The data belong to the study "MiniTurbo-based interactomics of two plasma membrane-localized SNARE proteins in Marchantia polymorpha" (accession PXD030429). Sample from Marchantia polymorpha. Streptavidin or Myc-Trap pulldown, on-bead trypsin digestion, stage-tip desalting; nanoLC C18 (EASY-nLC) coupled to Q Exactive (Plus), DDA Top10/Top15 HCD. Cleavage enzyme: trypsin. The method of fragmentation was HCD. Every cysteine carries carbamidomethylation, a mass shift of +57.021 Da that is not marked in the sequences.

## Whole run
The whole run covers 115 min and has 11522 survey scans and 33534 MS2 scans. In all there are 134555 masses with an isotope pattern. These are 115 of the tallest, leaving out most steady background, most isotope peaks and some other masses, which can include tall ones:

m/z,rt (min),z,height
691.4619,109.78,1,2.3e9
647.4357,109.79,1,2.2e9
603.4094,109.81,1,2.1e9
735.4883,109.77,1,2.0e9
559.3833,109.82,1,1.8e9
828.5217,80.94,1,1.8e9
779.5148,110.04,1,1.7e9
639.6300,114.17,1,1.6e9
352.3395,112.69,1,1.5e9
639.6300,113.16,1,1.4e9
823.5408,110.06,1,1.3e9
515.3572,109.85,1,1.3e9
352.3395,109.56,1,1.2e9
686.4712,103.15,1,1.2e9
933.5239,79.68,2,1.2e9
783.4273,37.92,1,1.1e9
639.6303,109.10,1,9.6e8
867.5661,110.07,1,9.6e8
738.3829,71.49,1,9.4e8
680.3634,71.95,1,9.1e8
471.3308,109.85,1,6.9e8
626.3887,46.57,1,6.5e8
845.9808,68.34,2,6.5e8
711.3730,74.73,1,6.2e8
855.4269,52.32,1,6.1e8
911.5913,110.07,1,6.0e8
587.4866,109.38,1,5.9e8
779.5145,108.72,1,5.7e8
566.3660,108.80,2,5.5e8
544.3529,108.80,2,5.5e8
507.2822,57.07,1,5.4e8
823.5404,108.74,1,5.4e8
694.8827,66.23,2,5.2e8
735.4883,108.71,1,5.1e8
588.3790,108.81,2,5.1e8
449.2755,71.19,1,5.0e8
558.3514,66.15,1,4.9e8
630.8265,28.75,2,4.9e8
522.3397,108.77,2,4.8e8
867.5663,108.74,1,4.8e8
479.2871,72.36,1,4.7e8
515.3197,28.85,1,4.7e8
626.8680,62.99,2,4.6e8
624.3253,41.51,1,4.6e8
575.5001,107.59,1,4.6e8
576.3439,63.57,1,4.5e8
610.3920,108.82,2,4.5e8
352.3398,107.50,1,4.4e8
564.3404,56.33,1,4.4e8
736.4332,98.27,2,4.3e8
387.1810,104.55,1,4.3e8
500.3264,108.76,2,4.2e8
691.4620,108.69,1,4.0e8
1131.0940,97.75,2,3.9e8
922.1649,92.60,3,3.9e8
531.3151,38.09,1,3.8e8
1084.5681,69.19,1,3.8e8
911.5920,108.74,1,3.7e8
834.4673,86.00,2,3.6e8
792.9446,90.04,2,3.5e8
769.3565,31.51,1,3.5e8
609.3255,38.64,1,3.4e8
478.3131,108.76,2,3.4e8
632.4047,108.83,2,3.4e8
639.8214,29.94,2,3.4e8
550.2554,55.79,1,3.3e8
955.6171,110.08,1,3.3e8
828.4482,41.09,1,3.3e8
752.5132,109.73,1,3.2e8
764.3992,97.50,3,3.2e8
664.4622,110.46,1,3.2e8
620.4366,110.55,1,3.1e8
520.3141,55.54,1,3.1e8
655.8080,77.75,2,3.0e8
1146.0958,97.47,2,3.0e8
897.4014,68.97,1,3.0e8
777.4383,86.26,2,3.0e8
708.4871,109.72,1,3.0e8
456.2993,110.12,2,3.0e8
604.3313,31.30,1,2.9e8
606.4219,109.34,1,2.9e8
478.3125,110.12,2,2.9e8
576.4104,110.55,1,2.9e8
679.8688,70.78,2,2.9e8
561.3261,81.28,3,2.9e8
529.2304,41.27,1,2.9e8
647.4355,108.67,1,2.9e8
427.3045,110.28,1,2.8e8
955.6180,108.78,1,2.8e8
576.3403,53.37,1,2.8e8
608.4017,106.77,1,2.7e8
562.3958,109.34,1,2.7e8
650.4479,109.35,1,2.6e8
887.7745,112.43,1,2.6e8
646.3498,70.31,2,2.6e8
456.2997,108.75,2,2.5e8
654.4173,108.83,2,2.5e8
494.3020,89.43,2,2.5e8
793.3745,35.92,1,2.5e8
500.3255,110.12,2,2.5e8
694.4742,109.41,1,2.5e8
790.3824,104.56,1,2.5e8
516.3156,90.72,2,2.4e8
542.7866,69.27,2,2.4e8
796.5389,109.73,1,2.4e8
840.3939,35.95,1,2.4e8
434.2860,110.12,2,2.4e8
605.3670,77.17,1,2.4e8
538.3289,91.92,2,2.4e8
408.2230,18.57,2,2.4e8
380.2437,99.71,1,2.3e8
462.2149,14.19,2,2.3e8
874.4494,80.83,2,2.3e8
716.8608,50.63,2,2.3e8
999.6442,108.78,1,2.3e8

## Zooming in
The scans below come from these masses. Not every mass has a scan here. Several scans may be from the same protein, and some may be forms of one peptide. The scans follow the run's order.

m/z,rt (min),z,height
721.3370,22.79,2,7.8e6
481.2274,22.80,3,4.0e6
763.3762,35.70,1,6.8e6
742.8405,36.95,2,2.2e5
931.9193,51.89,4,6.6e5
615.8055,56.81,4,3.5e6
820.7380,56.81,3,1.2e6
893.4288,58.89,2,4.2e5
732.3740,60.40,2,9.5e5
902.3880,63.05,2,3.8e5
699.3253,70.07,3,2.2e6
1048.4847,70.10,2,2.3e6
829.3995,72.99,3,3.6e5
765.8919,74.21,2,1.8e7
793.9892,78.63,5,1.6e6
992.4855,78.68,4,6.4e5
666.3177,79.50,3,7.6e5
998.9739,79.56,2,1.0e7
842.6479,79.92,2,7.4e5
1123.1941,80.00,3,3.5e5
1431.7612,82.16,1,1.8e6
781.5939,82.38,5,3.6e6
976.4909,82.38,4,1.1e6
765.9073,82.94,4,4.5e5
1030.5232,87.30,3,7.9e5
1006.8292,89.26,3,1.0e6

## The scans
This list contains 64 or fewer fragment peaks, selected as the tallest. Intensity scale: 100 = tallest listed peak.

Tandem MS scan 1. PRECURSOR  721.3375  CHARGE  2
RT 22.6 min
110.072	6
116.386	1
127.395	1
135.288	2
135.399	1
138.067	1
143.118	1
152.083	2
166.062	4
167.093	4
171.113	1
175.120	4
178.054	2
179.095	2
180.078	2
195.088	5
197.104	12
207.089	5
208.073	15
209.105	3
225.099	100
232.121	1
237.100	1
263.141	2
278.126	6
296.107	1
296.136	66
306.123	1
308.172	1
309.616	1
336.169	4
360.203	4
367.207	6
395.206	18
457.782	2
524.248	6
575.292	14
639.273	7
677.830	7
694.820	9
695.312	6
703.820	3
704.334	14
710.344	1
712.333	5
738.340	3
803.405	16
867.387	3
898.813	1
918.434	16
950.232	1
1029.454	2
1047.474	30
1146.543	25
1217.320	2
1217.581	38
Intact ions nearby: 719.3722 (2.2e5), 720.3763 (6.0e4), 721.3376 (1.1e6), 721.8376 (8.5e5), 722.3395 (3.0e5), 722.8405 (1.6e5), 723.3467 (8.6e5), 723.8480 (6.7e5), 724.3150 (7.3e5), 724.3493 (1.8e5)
Fragment matches:
110.072  imm H
143.118  int. AV-CO
171.113  int. AV
175.120  y1
197.104  a2
207.089  b2-H2O
209.105  int. HA
225.099  b2
278.126  b3-H2O
296.136  b3
308.172  int. HAV
360.203  y3
395.206  b4
524.248  b5
575.292  y6
639.273  b6
677.830  y13^2+
704.334  y7
712.333  precursor-H2O^2+
738.340  b7
803.405  y8
867.387  b8
918.434  y9
1047.474  y10
1146.543  y11
1217.581  y12
Sequence: SHAVEDVEGSAGQR (prob. 0.99)
Protein: Uncharacterized protein (Mp_1g22270, A0AAF6AT26)

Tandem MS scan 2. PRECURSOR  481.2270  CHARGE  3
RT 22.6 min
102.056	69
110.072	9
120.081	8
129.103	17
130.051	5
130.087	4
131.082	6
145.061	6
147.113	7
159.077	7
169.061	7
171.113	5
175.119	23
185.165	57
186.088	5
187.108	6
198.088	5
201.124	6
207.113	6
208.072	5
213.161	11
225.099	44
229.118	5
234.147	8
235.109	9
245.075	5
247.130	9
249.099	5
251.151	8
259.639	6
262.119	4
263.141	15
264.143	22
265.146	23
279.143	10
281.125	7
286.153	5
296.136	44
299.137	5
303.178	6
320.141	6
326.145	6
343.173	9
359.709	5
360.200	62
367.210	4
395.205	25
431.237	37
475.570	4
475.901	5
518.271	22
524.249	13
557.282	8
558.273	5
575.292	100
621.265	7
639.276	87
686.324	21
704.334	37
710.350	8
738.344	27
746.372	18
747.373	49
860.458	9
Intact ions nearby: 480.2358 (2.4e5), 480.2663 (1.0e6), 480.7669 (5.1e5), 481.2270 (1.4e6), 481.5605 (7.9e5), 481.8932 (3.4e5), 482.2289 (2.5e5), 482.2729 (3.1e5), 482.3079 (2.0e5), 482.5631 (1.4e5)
Same neutral mass as scan 1, at another charge and at about the same time. Recurring here: that scan's b4, b5, b6, b7, y1, y3, y6 and y7.
Fragment matches:
102.056  imm E
110.072  imm H
131.082  int. SA-CO
145.061  int. GS
159.077  int. SA
171.113  int. AV
175.119  y1
186.088  int. GQ
201.124  int. VE-CO
225.099  b2
229.118  int. VE
259.639  y5^2+
279.143  y6-H2O^2+
286.153  y2-NH3
296.136  b3
303.178  y2
320.141  b6^2+
343.173  y3-NH3
360.200  y3
367.210  a4
395.205  b4
431.237  y4
518.271  y5
524.249  b5
557.282  y6-H2O
575.292  y6
621.265  b6-H2O
639.276  b6
686.324  y7-H2O
704.334  y7
710.350  a7
738.344  b7
Sequence: SHAVEDVEGSAGQR (prob. 0.99)
Protein: Uncharacterized protein (Mp_1g22270, A0AAF6AT26)

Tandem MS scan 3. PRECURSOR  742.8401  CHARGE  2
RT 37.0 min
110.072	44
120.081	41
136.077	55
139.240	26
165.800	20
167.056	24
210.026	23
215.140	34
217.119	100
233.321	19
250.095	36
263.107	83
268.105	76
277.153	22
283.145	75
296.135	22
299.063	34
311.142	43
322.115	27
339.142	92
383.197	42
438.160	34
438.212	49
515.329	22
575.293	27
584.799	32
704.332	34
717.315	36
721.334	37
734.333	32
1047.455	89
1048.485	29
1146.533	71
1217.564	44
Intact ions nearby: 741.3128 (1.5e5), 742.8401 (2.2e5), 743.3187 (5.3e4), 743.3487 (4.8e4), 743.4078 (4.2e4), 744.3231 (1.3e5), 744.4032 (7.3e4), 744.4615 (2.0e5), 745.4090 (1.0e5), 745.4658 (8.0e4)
Fragment matches:
110.072  imm H
250.095  b2-H2O
268.105  b2
311.142  a3
339.142  b3
438.212  b4
575.293  y6
704.332  y7
734.333  precursor-NH3^2+
1047.455  y10
1146.533  y11
1217.564  y12
Sequence: [+43.0058]-SHAVEDVEGSAGQR (prob. 0.40)
Protein: Uncharacterized protein (Mp_1g22270, A0AAF6AT26), if the peptide is right

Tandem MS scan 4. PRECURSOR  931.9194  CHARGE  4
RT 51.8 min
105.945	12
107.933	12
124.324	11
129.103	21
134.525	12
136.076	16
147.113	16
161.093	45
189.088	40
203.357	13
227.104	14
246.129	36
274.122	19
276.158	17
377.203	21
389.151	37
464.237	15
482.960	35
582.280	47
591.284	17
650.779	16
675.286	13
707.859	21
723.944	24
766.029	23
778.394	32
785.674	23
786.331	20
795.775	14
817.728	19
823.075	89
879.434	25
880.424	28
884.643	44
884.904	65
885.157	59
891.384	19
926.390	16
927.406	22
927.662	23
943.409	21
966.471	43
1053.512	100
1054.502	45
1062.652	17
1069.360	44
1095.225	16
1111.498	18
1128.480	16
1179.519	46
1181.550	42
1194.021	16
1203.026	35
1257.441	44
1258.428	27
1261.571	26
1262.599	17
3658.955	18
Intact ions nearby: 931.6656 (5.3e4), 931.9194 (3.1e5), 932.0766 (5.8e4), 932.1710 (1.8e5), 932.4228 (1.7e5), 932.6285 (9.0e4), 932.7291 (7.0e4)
Fragment matches:
129.103  y1-H2O
147.113  y1
161.093  a2
189.088  b2
276.158  y2
377.203  y3
464.237  y4
582.280  y11-H2O^2+
591.284  y11^2+
778.394  y7
823.075  y23^3+
879.434  y8
884.643  y33^4+
884.904  y17-NH3^2+
927.406  precursor-NH3^4+
927.662  precursor-NH3^4+ iso1
966.471  y9
1053.512  y10
1181.550  y11
1194.021  b22^2+
1257.441  b12
1262.599  y12-H2O
Sequence: TSPGSEHSDEDDPGRENKFSVDGVQSSTSNLSTEK selected as M+1 (prob. 0.90)
Protein: Uncharacterized protein (Mp_1g22270, A0AAF6AT26)

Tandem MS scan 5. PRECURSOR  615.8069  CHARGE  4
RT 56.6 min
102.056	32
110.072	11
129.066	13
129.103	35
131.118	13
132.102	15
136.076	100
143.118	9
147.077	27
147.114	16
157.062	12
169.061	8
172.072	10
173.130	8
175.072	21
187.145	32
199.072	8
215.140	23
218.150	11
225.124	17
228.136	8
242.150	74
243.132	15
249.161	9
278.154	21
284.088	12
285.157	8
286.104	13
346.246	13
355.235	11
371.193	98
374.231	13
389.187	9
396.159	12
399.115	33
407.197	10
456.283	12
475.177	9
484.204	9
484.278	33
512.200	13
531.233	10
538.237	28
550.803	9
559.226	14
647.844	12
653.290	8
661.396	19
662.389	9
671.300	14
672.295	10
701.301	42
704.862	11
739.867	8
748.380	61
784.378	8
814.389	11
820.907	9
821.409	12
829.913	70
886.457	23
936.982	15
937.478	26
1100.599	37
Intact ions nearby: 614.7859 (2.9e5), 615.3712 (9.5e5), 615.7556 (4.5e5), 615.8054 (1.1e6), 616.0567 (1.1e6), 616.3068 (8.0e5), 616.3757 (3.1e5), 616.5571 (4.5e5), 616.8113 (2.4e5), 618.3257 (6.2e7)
Fragment matches:
102.056  imm E
110.072  imm H
129.103  y1-H2O
136.076  imm Y
147.077  a2
147.114  y1
157.062  b2-H2O
172.072  int. NG
175.072  b2
187.145  int. LT-CO
215.140  int. LT
218.150  y2
285.157  int. NGL
286.104  b3-H2O
346.246  y3
475.177  b5
550.803  y10^2+
647.844  y12^2+
661.396  y6
671.300  b7-H2O
704.862  y13^2+
739.867  y14-NH3^2+
748.380  y14^2+
820.907  y15-H2O^2+
821.409  y15-H2O^2+ iso1
829.913  y15^2+
886.457  y16^2+
936.982  y17^2+
937.478  y17^2+ iso1
1100.599  y10
Sequence: SSENGLTLYSNGHPNEVSLDKAK (prob. 0.99)
Protein: Uncharacterized protein (Mp_1g22270, A0AAF6AT26)

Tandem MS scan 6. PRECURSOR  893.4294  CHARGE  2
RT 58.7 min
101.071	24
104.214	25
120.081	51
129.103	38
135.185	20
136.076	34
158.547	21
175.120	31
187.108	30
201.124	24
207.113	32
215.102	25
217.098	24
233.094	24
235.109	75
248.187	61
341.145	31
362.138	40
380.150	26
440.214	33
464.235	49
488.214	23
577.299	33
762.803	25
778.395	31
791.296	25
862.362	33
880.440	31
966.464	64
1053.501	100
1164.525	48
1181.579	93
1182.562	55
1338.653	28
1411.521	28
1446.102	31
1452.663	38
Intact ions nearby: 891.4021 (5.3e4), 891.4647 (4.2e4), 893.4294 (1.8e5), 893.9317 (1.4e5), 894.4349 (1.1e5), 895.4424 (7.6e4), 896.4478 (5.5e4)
Fragment matches:
101.071  imm Q
120.081  imm F
129.103  y1-H2O
187.108  int. SV
201.124  int. LS
207.113  a2
215.102  int. VD
217.098  b2-H2O
235.109  b2
464.235  y4
488.214  b5-H2O
778.395  y7
966.464  y9
1053.501  y10
1164.525  y11-NH3
1181.579  y11
1452.663  y14
Sequence: FSVDGVQSSTSNLSTEK (prob. 0.90)
Protein: Uncharacterized protein (Mp_1g22270, A0AAF6AT26)

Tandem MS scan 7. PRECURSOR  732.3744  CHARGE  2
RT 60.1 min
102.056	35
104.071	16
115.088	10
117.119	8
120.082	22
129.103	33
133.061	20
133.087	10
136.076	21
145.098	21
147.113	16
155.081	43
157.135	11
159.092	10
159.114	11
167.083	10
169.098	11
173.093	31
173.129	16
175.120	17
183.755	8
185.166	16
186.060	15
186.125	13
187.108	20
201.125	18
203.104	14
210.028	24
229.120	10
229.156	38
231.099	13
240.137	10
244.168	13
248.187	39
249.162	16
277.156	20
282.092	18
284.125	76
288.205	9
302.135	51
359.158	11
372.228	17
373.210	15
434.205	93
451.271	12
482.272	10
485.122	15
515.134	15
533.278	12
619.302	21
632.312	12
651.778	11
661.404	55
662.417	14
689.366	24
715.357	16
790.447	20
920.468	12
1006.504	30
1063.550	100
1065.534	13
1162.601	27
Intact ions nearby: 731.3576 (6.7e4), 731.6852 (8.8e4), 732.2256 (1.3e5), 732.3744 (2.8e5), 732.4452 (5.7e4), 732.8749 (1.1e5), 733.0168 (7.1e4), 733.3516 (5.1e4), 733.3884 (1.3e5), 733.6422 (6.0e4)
Fragment matches:
102.056  imm E
136.076  imm Y
145.098  a2
155.081  b2-H2O
173.093  b2
175.120  y1
284.125  b3-H2O
288.205  y2
302.135  b3
451.271  y3
661.404  y5
790.447  y6
1006.504  y8
1063.550  y9
1162.601  y10
Sequence: ATEVGSEEPLYIR (prob. 0.99)
Protein: Uncharacterized protein (Mp_1g22270, A0AAF6AT26)

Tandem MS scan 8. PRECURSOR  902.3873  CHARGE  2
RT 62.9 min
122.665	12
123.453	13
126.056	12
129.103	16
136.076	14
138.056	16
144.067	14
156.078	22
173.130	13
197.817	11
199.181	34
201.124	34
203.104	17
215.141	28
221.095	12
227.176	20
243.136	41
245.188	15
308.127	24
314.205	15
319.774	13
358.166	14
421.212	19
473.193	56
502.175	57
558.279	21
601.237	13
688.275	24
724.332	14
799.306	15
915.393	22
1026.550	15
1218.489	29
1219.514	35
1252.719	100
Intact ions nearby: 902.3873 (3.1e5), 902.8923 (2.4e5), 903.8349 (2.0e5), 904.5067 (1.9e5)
Fragment matches:
156.078  y1
215.141  a2
243.136  b2
358.166  b3
473.193  b4
502.175  y4
601.237  y5
688.275  y6
799.306  y7-NH3
915.393  y8
1218.489  y11
Sequence: LEDDISTDVQSVGECH (prob. 0.99)
Protein: Uncharacterized protein (Mp_1g22270, A0AAF6AT26)

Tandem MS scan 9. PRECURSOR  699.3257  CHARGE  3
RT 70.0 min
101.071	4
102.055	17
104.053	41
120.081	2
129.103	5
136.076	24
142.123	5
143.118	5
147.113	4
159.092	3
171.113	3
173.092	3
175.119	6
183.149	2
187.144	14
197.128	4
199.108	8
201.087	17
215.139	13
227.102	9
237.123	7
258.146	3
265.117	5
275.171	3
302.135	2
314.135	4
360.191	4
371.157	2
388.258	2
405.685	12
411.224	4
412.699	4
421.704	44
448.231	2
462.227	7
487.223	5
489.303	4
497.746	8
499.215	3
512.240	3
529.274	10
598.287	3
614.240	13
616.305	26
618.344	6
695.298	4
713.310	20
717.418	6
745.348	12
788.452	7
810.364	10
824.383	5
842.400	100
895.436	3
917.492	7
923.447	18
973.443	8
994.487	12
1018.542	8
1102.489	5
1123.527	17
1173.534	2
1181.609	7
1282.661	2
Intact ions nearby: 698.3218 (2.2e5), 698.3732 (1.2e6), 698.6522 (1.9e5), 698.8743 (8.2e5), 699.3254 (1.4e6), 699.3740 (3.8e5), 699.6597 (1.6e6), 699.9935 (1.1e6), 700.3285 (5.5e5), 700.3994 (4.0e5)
Fragment matches:
101.071  imm Q
102.055  imm E
104.053  imm M
173.092  int. AE-CO
175.119  y1
197.128  b2
199.108  int. PE-CO
201.087  int. AE
227.102  int. PE
314.135  int. PES
371.157  int. PSAD
411.224  int. PLAE
412.699  y7-H2O^2+
421.704  y7^2+
487.223  y8^2+
499.215  int. PSADQ
529.274  y4
598.287  b6
614.240  int. PSADQD
616.305  y5
695.298  b7-H2O
713.310  b7
745.348  y6
810.364  b8
824.383  y7-H2O
842.400  y7
923.447  b9
973.443  y8
994.487  b10
1102.489  y9
1123.527  b11
Sequence: VPSADQDPLAEMPESPQER (prob. 0.98)
Protein: Uncharacterized protein (Mp_1g22270, A0AAF6AT26)
Probably co-isolated: ITYTEAVETLQK, 2+, precursor 698.37. Ions: y1 147.113, b2 215.139, y2 275.171, y3 388.258, y4 489.303, y5 618.344, y6 717.418, y7 788.452, y8 917.492, y9 1018.542, y10 1181.609, y11 1282.661

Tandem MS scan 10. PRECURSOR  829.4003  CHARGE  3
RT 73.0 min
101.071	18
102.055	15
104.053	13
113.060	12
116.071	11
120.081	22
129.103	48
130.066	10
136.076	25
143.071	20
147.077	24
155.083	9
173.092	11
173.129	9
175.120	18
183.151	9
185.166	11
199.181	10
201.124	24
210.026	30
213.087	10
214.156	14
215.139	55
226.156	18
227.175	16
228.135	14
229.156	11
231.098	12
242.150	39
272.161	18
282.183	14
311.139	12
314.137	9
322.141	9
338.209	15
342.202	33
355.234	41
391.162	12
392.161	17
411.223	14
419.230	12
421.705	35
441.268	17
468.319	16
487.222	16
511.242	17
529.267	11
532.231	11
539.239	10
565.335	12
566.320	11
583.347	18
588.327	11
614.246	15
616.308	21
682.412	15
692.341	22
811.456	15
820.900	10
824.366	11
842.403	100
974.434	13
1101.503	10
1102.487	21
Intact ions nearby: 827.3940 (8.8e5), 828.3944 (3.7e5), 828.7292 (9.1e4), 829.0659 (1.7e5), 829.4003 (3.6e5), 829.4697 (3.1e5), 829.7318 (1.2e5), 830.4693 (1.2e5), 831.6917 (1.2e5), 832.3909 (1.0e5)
Fragment matches:
101.071  imm Q
102.055  imm E
104.053  imm M
136.076  imm Y
175.120  y1
282.183  int. PLA
314.137  int. PES
411.223  int. PLAE
421.705  y7^2+
487.222  y8^2+
614.246  int. PSADQD
616.308  y5
692.341  y12^2+
842.403  y7
1102.487  y9
Sequence: YPKVPSADQDPLAEMPESPQER selected as M+2 (prob. 0.90)
Protein: Uncharacterized protein (Mp_1g22270, A0AAF6AT26)

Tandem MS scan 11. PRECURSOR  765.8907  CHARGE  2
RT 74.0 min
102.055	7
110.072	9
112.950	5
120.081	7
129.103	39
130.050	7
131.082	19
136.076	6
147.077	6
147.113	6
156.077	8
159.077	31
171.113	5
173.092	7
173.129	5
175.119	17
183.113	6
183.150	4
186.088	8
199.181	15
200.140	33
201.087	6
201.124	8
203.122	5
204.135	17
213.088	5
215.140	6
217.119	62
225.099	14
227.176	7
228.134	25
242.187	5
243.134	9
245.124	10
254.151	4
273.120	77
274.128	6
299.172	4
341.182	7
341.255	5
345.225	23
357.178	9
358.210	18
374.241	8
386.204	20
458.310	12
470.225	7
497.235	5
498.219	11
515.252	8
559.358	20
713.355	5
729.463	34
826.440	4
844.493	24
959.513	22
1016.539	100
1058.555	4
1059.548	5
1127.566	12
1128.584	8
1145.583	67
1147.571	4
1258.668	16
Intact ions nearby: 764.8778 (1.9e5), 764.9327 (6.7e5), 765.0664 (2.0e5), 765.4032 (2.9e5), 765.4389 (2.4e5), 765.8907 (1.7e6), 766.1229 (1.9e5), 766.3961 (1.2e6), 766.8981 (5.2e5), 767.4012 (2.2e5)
Fragment matches:
102.055  imm E
131.082  a2
159.077  b2
171.113  int. GL
175.119  y1
186.088  int. AN
200.140  int. NL-CO
215.140  int. LT
228.134  int. NL
243.134  int. LE
245.124  a3
273.120  b3
299.172  int. ANL
345.225  y3
357.178  int. NLE
358.210  a4
386.204  b4
458.310  y4
497.235  b5-H2O
498.219  b5-NH3
515.252  b5
559.358  y5
729.463  y7
844.493  y8
959.513  y9
1016.539  y10
1127.566  y11-H2O
1145.583  y11
1258.668  y12
Sequence: SANLEGDDGLTLGLR (prob. 0.99)
Protein: Uncharacterized protein (Mp_1g22270, A0AAF6AT26)

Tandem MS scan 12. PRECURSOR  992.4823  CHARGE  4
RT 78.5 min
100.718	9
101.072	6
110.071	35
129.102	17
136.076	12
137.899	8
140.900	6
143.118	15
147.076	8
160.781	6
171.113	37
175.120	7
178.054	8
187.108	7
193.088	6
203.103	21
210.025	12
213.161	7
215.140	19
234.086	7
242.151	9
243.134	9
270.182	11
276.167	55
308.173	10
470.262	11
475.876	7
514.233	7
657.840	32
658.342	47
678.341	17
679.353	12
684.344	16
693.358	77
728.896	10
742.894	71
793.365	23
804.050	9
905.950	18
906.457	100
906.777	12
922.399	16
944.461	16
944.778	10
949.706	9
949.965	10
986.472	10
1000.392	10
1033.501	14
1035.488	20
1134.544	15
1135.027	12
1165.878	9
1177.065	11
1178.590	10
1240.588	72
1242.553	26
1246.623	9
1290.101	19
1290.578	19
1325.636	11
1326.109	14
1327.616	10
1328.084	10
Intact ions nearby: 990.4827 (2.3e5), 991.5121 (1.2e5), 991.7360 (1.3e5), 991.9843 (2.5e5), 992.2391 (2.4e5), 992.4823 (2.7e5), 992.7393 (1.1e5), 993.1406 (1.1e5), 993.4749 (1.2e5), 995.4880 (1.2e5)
Fragment matches:
110.071  imm H
136.076  imm Y
143.118  a2
171.113  b2
175.120  y1
187.108  int. SV
213.161  int. IV
215.140  int. LE-CO
242.151  int. AVA
243.134  int. LE
270.182  b3
276.167  y2
308.173  int. VHA
470.262  b5
657.840  b12^2+
658.342  b12^2+ iso1
678.341  y6
684.344  b13-H2O^2+
693.358  b13^2+
742.894  b14^2+
793.365  y7
922.399  y8
949.965  b18^2+
1033.501  y18^2+
1035.488  y9
1134.544  y10
1240.588  y22^2+
1290.101  y23^2+
1325.636  y24^2+
Sequence: VAVAEKESTYVHAVPDSDSREPDAYIVLEDSVTDTR selected as M+3 (prob. 0.90)
Protein: Uncharacterized protein (Mp_1g22270, A0AAF6AT26)

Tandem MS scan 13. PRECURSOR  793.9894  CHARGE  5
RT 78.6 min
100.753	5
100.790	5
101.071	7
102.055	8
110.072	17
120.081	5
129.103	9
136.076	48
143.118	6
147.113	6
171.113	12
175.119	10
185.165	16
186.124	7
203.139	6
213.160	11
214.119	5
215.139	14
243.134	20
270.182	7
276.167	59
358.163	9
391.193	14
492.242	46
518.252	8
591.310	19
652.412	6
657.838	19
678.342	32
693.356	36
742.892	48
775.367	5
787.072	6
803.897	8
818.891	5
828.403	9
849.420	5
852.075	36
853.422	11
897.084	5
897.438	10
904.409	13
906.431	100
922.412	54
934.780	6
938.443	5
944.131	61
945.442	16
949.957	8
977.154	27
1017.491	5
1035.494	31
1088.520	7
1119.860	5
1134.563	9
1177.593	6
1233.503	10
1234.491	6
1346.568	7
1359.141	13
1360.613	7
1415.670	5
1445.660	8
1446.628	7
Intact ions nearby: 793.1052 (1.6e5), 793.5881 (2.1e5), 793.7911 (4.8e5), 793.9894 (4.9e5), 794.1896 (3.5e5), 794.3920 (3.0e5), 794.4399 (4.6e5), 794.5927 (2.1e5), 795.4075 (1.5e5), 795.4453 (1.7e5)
Fragment matches:
102.055  imm E
110.072  imm H
136.076  imm Y
143.118  a2
171.113  b2
175.119  y1
185.165  int. IV-CO
213.160  int. IV
215.139  int. LE-CO
243.134  int. LE
270.182  b3
276.167  y2
358.163  int. LED
391.193  y3
492.242  y4
518.252  y9^2+
591.310  y5
657.838  b12^2+
678.342  y6
693.356  b13^2+
742.892  b14^2+
828.403  b23^3+
852.075  b24^3+
904.409  y8-H2O
906.431  b25^3+
922.412  y8
944.131  b26^3+
949.957  b18^2+
977.154  b27^3+
1017.491  y9-H2O
1035.494  y9
1134.563  y10
1359.141  b25^2+
1415.670  b26^2+
Sequence: VAVAEKESTYVHAVPDSDSREPDAYIVLEDSVTDTR selected as M+2 (prob. 0.99)
Protein: Uncharacterized protein (Mp_1g22270, A0AAF6AT26)

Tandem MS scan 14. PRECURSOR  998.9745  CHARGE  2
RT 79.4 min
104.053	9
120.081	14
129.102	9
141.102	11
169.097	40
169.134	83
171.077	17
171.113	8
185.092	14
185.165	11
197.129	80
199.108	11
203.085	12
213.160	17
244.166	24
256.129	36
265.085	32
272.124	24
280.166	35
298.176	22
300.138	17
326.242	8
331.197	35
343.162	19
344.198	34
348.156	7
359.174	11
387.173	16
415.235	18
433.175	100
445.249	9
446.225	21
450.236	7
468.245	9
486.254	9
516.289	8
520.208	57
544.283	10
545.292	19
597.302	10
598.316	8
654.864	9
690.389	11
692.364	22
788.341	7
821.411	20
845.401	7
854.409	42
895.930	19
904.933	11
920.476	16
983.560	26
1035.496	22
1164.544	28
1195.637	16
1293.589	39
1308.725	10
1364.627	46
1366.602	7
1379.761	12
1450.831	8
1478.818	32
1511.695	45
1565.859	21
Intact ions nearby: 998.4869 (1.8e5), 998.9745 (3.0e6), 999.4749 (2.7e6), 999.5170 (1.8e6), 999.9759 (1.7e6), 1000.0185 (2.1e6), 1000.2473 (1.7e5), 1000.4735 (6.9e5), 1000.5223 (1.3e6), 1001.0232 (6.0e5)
Fragment matches:
120.081  imm F
129.102  y1-H2O
171.077  b2-H2O
244.166  y2
272.124  b3-H2O
280.166  int. TPV-H2O
298.176  int. TPV
331.197  y3
344.198  int. PVF
348.156  int. FAE
415.235  int. PVFA
445.249  int. TPVF
446.225  y4
468.245  b5-H2O
486.254  b5
545.292  y5
692.364  y6
821.411  y7
845.401  y15-H2O^2+
854.409  y15^2+
895.930  y16-H2O^2+
904.933  y16^2+
920.476  y8
1035.496  y9
1164.544  y10
1293.589  y11
1364.627  y12
1511.695  y13
Sequence: TSTPVFAEEDVEFVDSPK (prob. 0.99)
Protein: Uncharacterized protein (Mp_1g22270, A0AAF6AT26)

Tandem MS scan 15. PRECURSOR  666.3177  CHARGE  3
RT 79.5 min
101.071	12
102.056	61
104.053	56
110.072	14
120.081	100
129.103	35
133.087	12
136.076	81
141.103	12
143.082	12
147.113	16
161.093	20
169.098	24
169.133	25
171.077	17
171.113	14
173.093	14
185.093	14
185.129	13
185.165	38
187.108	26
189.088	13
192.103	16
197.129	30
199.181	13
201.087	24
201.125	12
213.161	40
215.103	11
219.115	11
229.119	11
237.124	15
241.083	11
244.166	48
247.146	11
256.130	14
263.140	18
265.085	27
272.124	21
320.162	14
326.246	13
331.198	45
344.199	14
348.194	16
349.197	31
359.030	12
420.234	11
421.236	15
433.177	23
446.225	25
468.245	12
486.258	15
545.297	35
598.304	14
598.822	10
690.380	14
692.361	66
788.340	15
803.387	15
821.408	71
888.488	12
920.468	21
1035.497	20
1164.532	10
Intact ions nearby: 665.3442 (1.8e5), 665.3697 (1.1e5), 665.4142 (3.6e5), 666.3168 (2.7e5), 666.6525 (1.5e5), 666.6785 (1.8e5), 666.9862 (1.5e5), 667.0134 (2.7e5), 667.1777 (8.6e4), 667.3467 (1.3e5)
Same neutral mass as scan 14, at another charge and at about the same time. Shared peaks include scan 14's y3, y4, y5, y6, y7, y8, y9 and y10.
Fragment matches:
102.056  imm E
120.081  imm F
129.103  y1-H2O
147.113  y1
161.093  a2
171.077  b2-H2O
189.088  b2
215.103  y4-NH3^2+
244.166  y2
272.124  b3-H2O
331.198  y3
344.199  int. PVF
446.225  y4
468.245  b5-H2O
486.258  b5
545.297  y5
692.361  y6
803.387  y7-H2O
821.408  y7
920.468  y8
1035.497  y9
1164.532  y10
Sequence: TSTPVFAEEDVEFVDSPK (prob. 0.99)
Protein: Uncharacterized protein (Mp_1g22270, A0AAF6AT26)

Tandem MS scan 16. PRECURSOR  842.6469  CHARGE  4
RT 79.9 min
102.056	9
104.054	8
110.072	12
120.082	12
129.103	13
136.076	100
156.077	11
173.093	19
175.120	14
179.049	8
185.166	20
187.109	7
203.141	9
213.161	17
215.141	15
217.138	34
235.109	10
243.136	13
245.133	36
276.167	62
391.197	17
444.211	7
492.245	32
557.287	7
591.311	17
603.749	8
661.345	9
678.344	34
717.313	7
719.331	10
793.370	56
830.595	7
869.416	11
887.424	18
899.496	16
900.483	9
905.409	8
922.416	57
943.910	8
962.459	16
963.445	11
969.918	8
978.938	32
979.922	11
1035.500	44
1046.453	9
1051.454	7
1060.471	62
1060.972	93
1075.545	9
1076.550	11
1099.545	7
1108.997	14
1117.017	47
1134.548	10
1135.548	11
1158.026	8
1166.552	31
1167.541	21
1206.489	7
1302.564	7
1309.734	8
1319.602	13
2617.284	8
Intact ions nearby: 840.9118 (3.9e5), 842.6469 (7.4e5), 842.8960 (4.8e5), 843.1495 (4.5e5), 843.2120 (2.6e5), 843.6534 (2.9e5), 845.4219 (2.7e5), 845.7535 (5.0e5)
Fragment matches:
102.056  a1
110.072  imm H
136.076  imm Y
175.120  y1
185.166  int. IV-CO
187.109  int. SV
213.161  int. IV
215.141  int. LE-CO
235.109  int. AY
243.136  int. LE
276.167  y2
391.197  y3
444.211  b8^2+
492.245  y4
591.311  y5
678.344  y6
717.313  b6
793.370  y7
869.416  b8-H2O
887.424  b8
922.416  y8
969.918  b18-H2O^2+
978.938  b18^2+
1035.500  y9
1051.454  b19-H2O^2+
1060.471  b19^2+
1060.972  b19^2+ iso1
1117.017  b20^2+
1134.548  y10
1135.548  y10 iso1
1158.026  b21-NH3^2+
1166.552  b21^2+
Sequence: ESTYVHAVPDSDSREPDAYIVLEDSVTDTR selected as M+1 (prob. 0.90)
Protein: Uncharacterized protein (Mp_1g22270, A0AAF6AT26)

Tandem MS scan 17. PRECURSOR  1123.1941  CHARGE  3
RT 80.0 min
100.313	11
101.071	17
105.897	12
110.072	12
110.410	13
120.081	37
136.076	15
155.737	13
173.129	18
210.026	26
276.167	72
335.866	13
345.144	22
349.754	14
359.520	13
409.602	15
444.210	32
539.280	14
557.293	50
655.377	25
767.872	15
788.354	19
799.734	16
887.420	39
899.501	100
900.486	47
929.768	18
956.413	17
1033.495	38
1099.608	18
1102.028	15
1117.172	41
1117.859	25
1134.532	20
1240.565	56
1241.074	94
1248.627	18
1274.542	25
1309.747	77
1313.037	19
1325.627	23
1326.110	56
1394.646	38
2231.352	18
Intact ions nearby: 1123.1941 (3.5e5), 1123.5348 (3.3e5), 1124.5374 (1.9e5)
Fragment matches:
110.072  imm H
136.076  imm Y
276.167  y2
444.210  b8^2+
788.354  b7
887.420  b8
1033.495  y18^2+
1117.172  precursor-NH3^3+
1134.532  y20^2+
1240.565  y22^2+
1241.074  y22^2+ iso1
1325.627  y24^2+
Sequence: ESTYVHAVPDSDSREPDAYIVLEDSVTDTR selected as M+1 (prob. 0.60)
Protein: Uncharacterized protein (Mp_1g22270, A0AAF6AT26), if the peptide is right

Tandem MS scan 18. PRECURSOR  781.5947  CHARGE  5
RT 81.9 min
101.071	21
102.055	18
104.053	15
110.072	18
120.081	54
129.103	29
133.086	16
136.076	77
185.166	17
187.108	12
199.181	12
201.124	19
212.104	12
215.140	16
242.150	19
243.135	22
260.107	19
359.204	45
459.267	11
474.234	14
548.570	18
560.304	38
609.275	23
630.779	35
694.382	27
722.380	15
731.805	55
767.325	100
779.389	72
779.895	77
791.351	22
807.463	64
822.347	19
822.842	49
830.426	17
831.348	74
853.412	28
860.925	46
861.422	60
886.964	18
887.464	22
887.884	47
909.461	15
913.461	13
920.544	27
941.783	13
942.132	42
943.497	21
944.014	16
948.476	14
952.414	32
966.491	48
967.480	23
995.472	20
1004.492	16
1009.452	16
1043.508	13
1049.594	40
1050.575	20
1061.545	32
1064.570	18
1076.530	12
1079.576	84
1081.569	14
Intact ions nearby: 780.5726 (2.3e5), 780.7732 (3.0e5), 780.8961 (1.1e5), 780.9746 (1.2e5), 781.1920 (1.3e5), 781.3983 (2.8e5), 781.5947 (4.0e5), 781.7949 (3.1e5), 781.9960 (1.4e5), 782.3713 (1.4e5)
Fragment matches:
101.071  imm Q
102.055  a1
110.072  imm H
129.103  y1-H2O
201.124  a2
630.779  y11^2+
731.805  y13^2+
767.325  y14^2+
822.347  y15-H2O^2+
822.842  y15-NH3^2+
830.426  b15^2+
831.348  y15^2+
853.412  b8
886.964  b16^2+
887.464  b16^2+ iso1
887.884  y16^2+
941.783  y25^3+
948.476  b9-H2O
952.414  y17^2+
966.491  b9
1061.545  b10-H2O
1064.570  b19^2+
1079.576  b10
Sequence: EVHISATDIIPPKEELLLELQASDERDGEESSHSK selected as M+2 (prob. 0.90)
Protein: Uncharacterized protein (Mp_1g22270, A0AAF6AT26)

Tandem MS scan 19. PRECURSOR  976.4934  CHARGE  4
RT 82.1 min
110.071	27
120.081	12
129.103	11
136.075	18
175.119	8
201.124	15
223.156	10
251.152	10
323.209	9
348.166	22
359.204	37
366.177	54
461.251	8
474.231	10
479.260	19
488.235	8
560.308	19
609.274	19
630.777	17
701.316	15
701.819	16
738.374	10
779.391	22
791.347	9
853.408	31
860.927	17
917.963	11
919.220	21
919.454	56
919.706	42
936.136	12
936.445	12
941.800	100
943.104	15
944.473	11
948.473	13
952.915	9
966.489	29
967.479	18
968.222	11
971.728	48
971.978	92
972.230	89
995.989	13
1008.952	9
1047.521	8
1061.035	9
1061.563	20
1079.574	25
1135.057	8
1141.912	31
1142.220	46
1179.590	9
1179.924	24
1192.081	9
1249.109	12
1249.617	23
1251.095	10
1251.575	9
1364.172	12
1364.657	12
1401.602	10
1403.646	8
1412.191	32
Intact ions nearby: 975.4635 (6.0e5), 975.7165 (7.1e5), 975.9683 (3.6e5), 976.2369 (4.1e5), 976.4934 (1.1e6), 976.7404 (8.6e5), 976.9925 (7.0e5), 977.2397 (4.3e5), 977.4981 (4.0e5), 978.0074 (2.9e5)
Fragment matches:
110.071  imm H
129.103  y1-H2O
201.124  a2
223.156  int. HI-CO
251.152  int. HI
323.209  int. PPK
348.166  b3-H2O
366.177  b3
461.251  b4-H2O
479.260  b4
630.777  y11^2+
738.374  b7
853.408  b8
941.800  y25^3+
948.473  b9-H2O
966.489  b9
971.728  precursor-H2O^4+
971.978  precursor-NH3^4+
972.230  precursor-NH3^4+ iso1
1008.952  y18^2+
1061.563  b10-H2O
1079.574  b10
1141.912  y31^3+
1179.590  y32^3+
1179.924  y32^3+ iso1
1251.095  y22^2+
1412.191  y25^2+
Sequence: EVHISATDIIPPKEELLLELQASDERDGEESSHSK selected as M+1 (prob. 0.90)
Protein: Uncharacterized protein (Mp_1g22270, A0AAF6AT26)

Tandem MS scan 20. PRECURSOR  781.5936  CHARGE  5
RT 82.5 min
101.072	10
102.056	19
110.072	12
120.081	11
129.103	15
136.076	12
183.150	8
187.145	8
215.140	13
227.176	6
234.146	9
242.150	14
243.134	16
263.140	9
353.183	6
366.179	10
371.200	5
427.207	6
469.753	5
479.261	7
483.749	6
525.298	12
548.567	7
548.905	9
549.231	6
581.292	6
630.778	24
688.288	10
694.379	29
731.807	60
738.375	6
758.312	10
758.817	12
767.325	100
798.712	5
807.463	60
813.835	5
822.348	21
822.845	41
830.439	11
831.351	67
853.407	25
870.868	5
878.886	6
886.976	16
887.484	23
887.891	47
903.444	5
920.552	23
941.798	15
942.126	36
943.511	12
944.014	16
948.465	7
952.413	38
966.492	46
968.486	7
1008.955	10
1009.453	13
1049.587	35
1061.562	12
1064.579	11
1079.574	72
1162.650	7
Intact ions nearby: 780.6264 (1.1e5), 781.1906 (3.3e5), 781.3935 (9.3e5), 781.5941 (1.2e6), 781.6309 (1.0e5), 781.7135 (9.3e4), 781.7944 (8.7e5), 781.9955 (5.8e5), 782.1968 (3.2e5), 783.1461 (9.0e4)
Fragment matches:
101.072  imm Q
102.056  a1
110.072  imm H
129.103  y1-H2O
215.140  int. EL-CO
227.176  int. II
234.146  y2
242.150  int. LQ
243.134  int. EL
366.179  b3
371.200  y3
427.207  b8^2+
479.261  b4
483.749  b9^2+
581.292  int. PPKEE
630.778  y11^2+
688.288  y12^2+
694.379  int. PPKEEL
731.807  y13^2+
738.375  b7
758.312  y14-H2O^2+
758.817  y14-NH3^2+
767.325  y14^2+
822.348  y15-H2O^2+
822.845  y15-NH3^2+
830.439  b15^2+
831.351  y15^2+
853.407  b8
878.886  y16-H2O^2+
886.976  b16^2+
887.484  b16^2+ iso1
887.891  y16^2+
941.798  y25^3+
942.126  y25^3+ iso1
943.511  b17^2+
944.014  b17^2+ iso1
948.465  b9-H2O
952.413  y17^2+
966.492  b9
1008.955  y18^2+
1009.453  y18^2+ iso1
1061.562  b10-H2O
1064.579  b19^2+
1079.574  b10
Sequence: EVHISATDIIPPKEELLLELQASDERDGEESSHSK selected as M+2 (prob. 0.99)
Protein: Uncharacterized protein (Mp_1g22270, A0AAF6AT26)

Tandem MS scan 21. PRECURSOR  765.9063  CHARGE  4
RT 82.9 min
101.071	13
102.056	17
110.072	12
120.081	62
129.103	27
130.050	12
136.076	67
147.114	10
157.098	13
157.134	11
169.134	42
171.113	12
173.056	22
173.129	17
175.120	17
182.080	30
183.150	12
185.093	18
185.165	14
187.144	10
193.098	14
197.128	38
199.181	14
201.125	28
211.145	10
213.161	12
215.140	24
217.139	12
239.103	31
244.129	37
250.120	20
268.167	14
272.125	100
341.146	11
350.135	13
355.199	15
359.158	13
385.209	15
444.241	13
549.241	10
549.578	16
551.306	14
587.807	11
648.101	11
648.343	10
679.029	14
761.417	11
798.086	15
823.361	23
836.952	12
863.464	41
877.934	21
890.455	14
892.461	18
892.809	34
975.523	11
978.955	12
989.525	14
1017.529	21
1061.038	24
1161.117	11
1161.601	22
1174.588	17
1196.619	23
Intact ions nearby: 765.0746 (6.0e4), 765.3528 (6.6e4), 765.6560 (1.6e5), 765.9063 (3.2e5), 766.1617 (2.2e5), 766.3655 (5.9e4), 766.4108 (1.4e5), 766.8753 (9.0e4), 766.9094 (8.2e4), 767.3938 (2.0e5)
Fragment matches:
101.071  imm Q
102.056  imm E
110.072  imm H
173.056  b2
175.120  y1
244.129  a3
268.167  int. PVA
272.125  b3
355.199  int. SPVA
385.209  b4
587.807  y10^2+
761.417  y6
798.086  y22^3+
863.464  y24^3+
890.455  y7
892.461  y25^3+
989.525  y8
1017.529  y18^2+
1061.038  y19^2+
1161.117  y21^2+
1174.588  y10
1196.619  y22^2+
Sequence: DGVLSPVASLSPHQLAVVDGQVEEEKSLR selected as M+1 (prob. 0.90)
Protein: Uncharacterized protein (Mp_1g22270, A0AAF6AT26)

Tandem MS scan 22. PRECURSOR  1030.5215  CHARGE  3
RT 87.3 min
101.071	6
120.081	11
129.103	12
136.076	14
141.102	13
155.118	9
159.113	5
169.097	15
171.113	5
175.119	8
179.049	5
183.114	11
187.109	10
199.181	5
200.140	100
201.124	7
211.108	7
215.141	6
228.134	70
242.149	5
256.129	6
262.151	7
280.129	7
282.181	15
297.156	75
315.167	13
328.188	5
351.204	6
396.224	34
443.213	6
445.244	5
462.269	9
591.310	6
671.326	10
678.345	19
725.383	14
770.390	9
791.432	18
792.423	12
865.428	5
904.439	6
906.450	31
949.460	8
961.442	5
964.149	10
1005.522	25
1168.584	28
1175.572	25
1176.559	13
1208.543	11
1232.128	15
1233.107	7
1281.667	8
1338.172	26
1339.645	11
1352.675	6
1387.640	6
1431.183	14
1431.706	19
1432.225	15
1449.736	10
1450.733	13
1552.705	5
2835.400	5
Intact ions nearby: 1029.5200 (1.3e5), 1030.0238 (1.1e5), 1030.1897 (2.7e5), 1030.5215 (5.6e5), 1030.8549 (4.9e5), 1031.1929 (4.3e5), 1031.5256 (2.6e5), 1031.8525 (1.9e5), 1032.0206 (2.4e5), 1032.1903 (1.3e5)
Fragment matches:
136.076  imm Y
141.102  int. PA-CO
159.113  int. SV-CO
169.097  int. PA
175.119  y1
183.114  int. IS-H2O
187.109  int. SV
200.140  a2
201.124  int. IS
211.108  b2-NH3
228.134  b2
256.129  int. SPA
262.151  y2
282.181  int. PAL
297.156  b3-H2O
315.167  b3
328.188  int. VDI
396.224  y7^2+
445.244  y4-NH3
462.269  y4
591.310  y5
678.345  y6
725.383  y13^2+
791.432  y7
904.439  b18^2+
906.450  y8
1005.522  y9
1168.584  y10
1175.572  y22^2+
1232.128  y23^2+
1281.667  y11
1338.172  y25^2+
1449.736  y13
1450.733  y13 iso1
Sequence: NISVPDIRGPDETASSPALYVDISETVSR selected as M+1 (prob. 0.99)
Protein: Uncharacterized protein (Mp_1g22270, A0AAF6AT26)

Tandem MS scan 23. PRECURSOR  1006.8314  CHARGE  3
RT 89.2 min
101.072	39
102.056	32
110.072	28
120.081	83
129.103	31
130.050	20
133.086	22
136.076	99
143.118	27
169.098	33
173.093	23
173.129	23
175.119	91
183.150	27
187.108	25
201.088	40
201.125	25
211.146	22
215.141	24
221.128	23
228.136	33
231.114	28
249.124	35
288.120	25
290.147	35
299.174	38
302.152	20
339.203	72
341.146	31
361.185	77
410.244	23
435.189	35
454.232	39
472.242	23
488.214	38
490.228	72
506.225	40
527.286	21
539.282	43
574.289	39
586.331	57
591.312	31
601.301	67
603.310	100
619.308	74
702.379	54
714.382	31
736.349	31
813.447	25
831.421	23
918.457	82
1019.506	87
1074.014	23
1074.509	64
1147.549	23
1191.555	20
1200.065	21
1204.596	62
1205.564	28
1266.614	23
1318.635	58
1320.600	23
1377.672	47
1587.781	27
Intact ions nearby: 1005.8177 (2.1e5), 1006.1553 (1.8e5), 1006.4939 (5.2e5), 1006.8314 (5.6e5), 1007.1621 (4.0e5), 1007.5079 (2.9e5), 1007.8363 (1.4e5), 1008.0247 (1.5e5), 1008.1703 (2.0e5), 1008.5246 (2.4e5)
Fragment matches:
101.072  imm Q
102.056  imm E
120.081  imm F
173.093  int. TA
175.119  y1
183.150  int. LP-CO
201.088  int. AE
211.146  int. LP
221.128  a2
228.136  int. LN
231.114  b2-H2O
249.124  b2
288.120  int. TAD
290.147  y2
302.152  b3-H2O
339.203  int. PLQ
361.185  y3
410.244  int. PLQA
435.189  b4
488.214  b5-H2O
490.228  y4
506.225  b5
539.282  int. PLQAE
574.289  y10^2+
591.312  a6
601.301  b6-H2O
603.310  y5
619.308  b6
702.379  y6
831.421  y7
918.457  y8
1019.506  y9
1147.549  y10
1204.596  y11
1318.635  y12
Sequence: FTADALPLQAELNSEVNGQTSEVLEADR selected as M+1 (prob. 0.98)
Protein: Uncharacterized protein (Mp_1g22270, A0AAF6AT26)

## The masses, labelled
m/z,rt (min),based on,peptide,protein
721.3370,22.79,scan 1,SHAVEDVEGSAGQR,Uncharacterized protein (A0AAF6AT26)
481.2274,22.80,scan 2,SHAVEDVEGSAGQR,Uncharacterized protein (A0AAF6AT26)
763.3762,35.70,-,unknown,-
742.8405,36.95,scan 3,[+43.0058]-SHAVEDVEGSAGQR (only a guess),"Uncharacterized protein (A0AAF6AT26), if the peptide is right"
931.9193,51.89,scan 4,TSPGSEHSDEDDPGRENKFSVDGVQSSTSNLSTEK selected as M+1,Uncharacterized protein (A0AAF6AT26)
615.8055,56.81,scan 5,SSENGLTLYSNGHPNEVSLDKAK,Uncharacterized protein (A0AAF6AT26)
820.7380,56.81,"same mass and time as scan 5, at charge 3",SSENGLTLYSNGHPNEVSLDKAK,Uncharacterized protein (A0AAF6AT26)
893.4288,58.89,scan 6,FSVDGVQSSTSNLSTEK,Uncharacterized protein (A0AAF6AT26)
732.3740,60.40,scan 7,ATEVGSEEPLYIR,Uncharacterized protein (A0AAF6AT26)
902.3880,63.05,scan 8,LEDDISTDVQSVGECH,Uncharacterized protein (A0AAF6AT26)
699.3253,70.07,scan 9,VPSADQDPLAEMPESPQER,Uncharacterized protein (A0AAF6AT26)
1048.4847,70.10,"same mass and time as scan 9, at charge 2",VPSADQDPLAEMPESPQER,Uncharacterized protein (A0AAF6AT26)
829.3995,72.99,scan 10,YPKVPSADQDPLAEMPESPQER selected as M+2,Uncharacterized protein (A0AAF6AT26)
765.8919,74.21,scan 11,SANLEGDDGLTLGLR,Uncharacterized protein (A0AAF6AT26)
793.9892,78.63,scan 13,VAVAEKESTYVHAVPDSDSREPDAYIVLEDSVTDTR selected as M+2,Uncharacterized protein (A0AAF6AT26)
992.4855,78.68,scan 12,VAVAEKESTYVHAVPDSDSREPDAYIVLEDSVTDTR selected as M+3,Uncharacterized protein (A0AAF6AT26)
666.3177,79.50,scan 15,TSTPVFAEEDVEFVDSPK,Uncharacterized protein (A0AAF6AT26)
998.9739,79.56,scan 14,TSTPVFAEEDVEFVDSPK,Uncharacterized protein (A0AAF6AT26)
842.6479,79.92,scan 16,ESTYVHAVPDSDSREPDAYIVLEDSVTDTR selected as M+1,Uncharacterized protein (A0AAF6AT26)
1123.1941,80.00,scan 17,ESTYVHAVPDSDSREPDAYIVLEDSVTDTR selected as M+1 (uncertain),"Uncharacterized protein (A0AAF6AT26), if the peptide is right"
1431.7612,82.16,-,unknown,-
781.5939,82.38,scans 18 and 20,EVHISATDIIPPKEELLLELQASDERDGEESSHSK selected as M+2,Uncharacterized protein (A0AAF6AT26)
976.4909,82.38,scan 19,EVHISATDIIPPKEELLLELQASDERDGEESSHSK selected as M+1,Uncharacterized protein (A0AAF6AT26)
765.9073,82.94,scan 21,DGVLSPVASLSPHQLAVVDGQVEEEKSLR selected as M+1,Uncharacterized protein (A0AAF6AT26)
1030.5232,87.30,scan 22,NISVPDIRGPDETASSPALYVDISETVSR selected as M+1,Uncharacterized protein (A0AAF6AT26)
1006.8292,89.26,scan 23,FTADALPLQAELNSEVNGQTSEVLEADR selected as M+1,Uncharacterized protein (A0AAF6AT26)

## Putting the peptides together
- Scans 1, 2, 4, 5, 6, 7, 8, 9, 10, 11, 12, 13, 14, 15, 16, 18, 19, 20, 21, 22 and 23: 16 peptides of Uncharacterized protein (Mp_1g22270, A0AAF6AT26). These scans cover residues 1908-1948, 2049-2122, 2128-2141, 2190-2224, 2277-2326, 2372-2422 and 2481-2528 of its 3161 residues. Scans 3 and 17 may belong here too.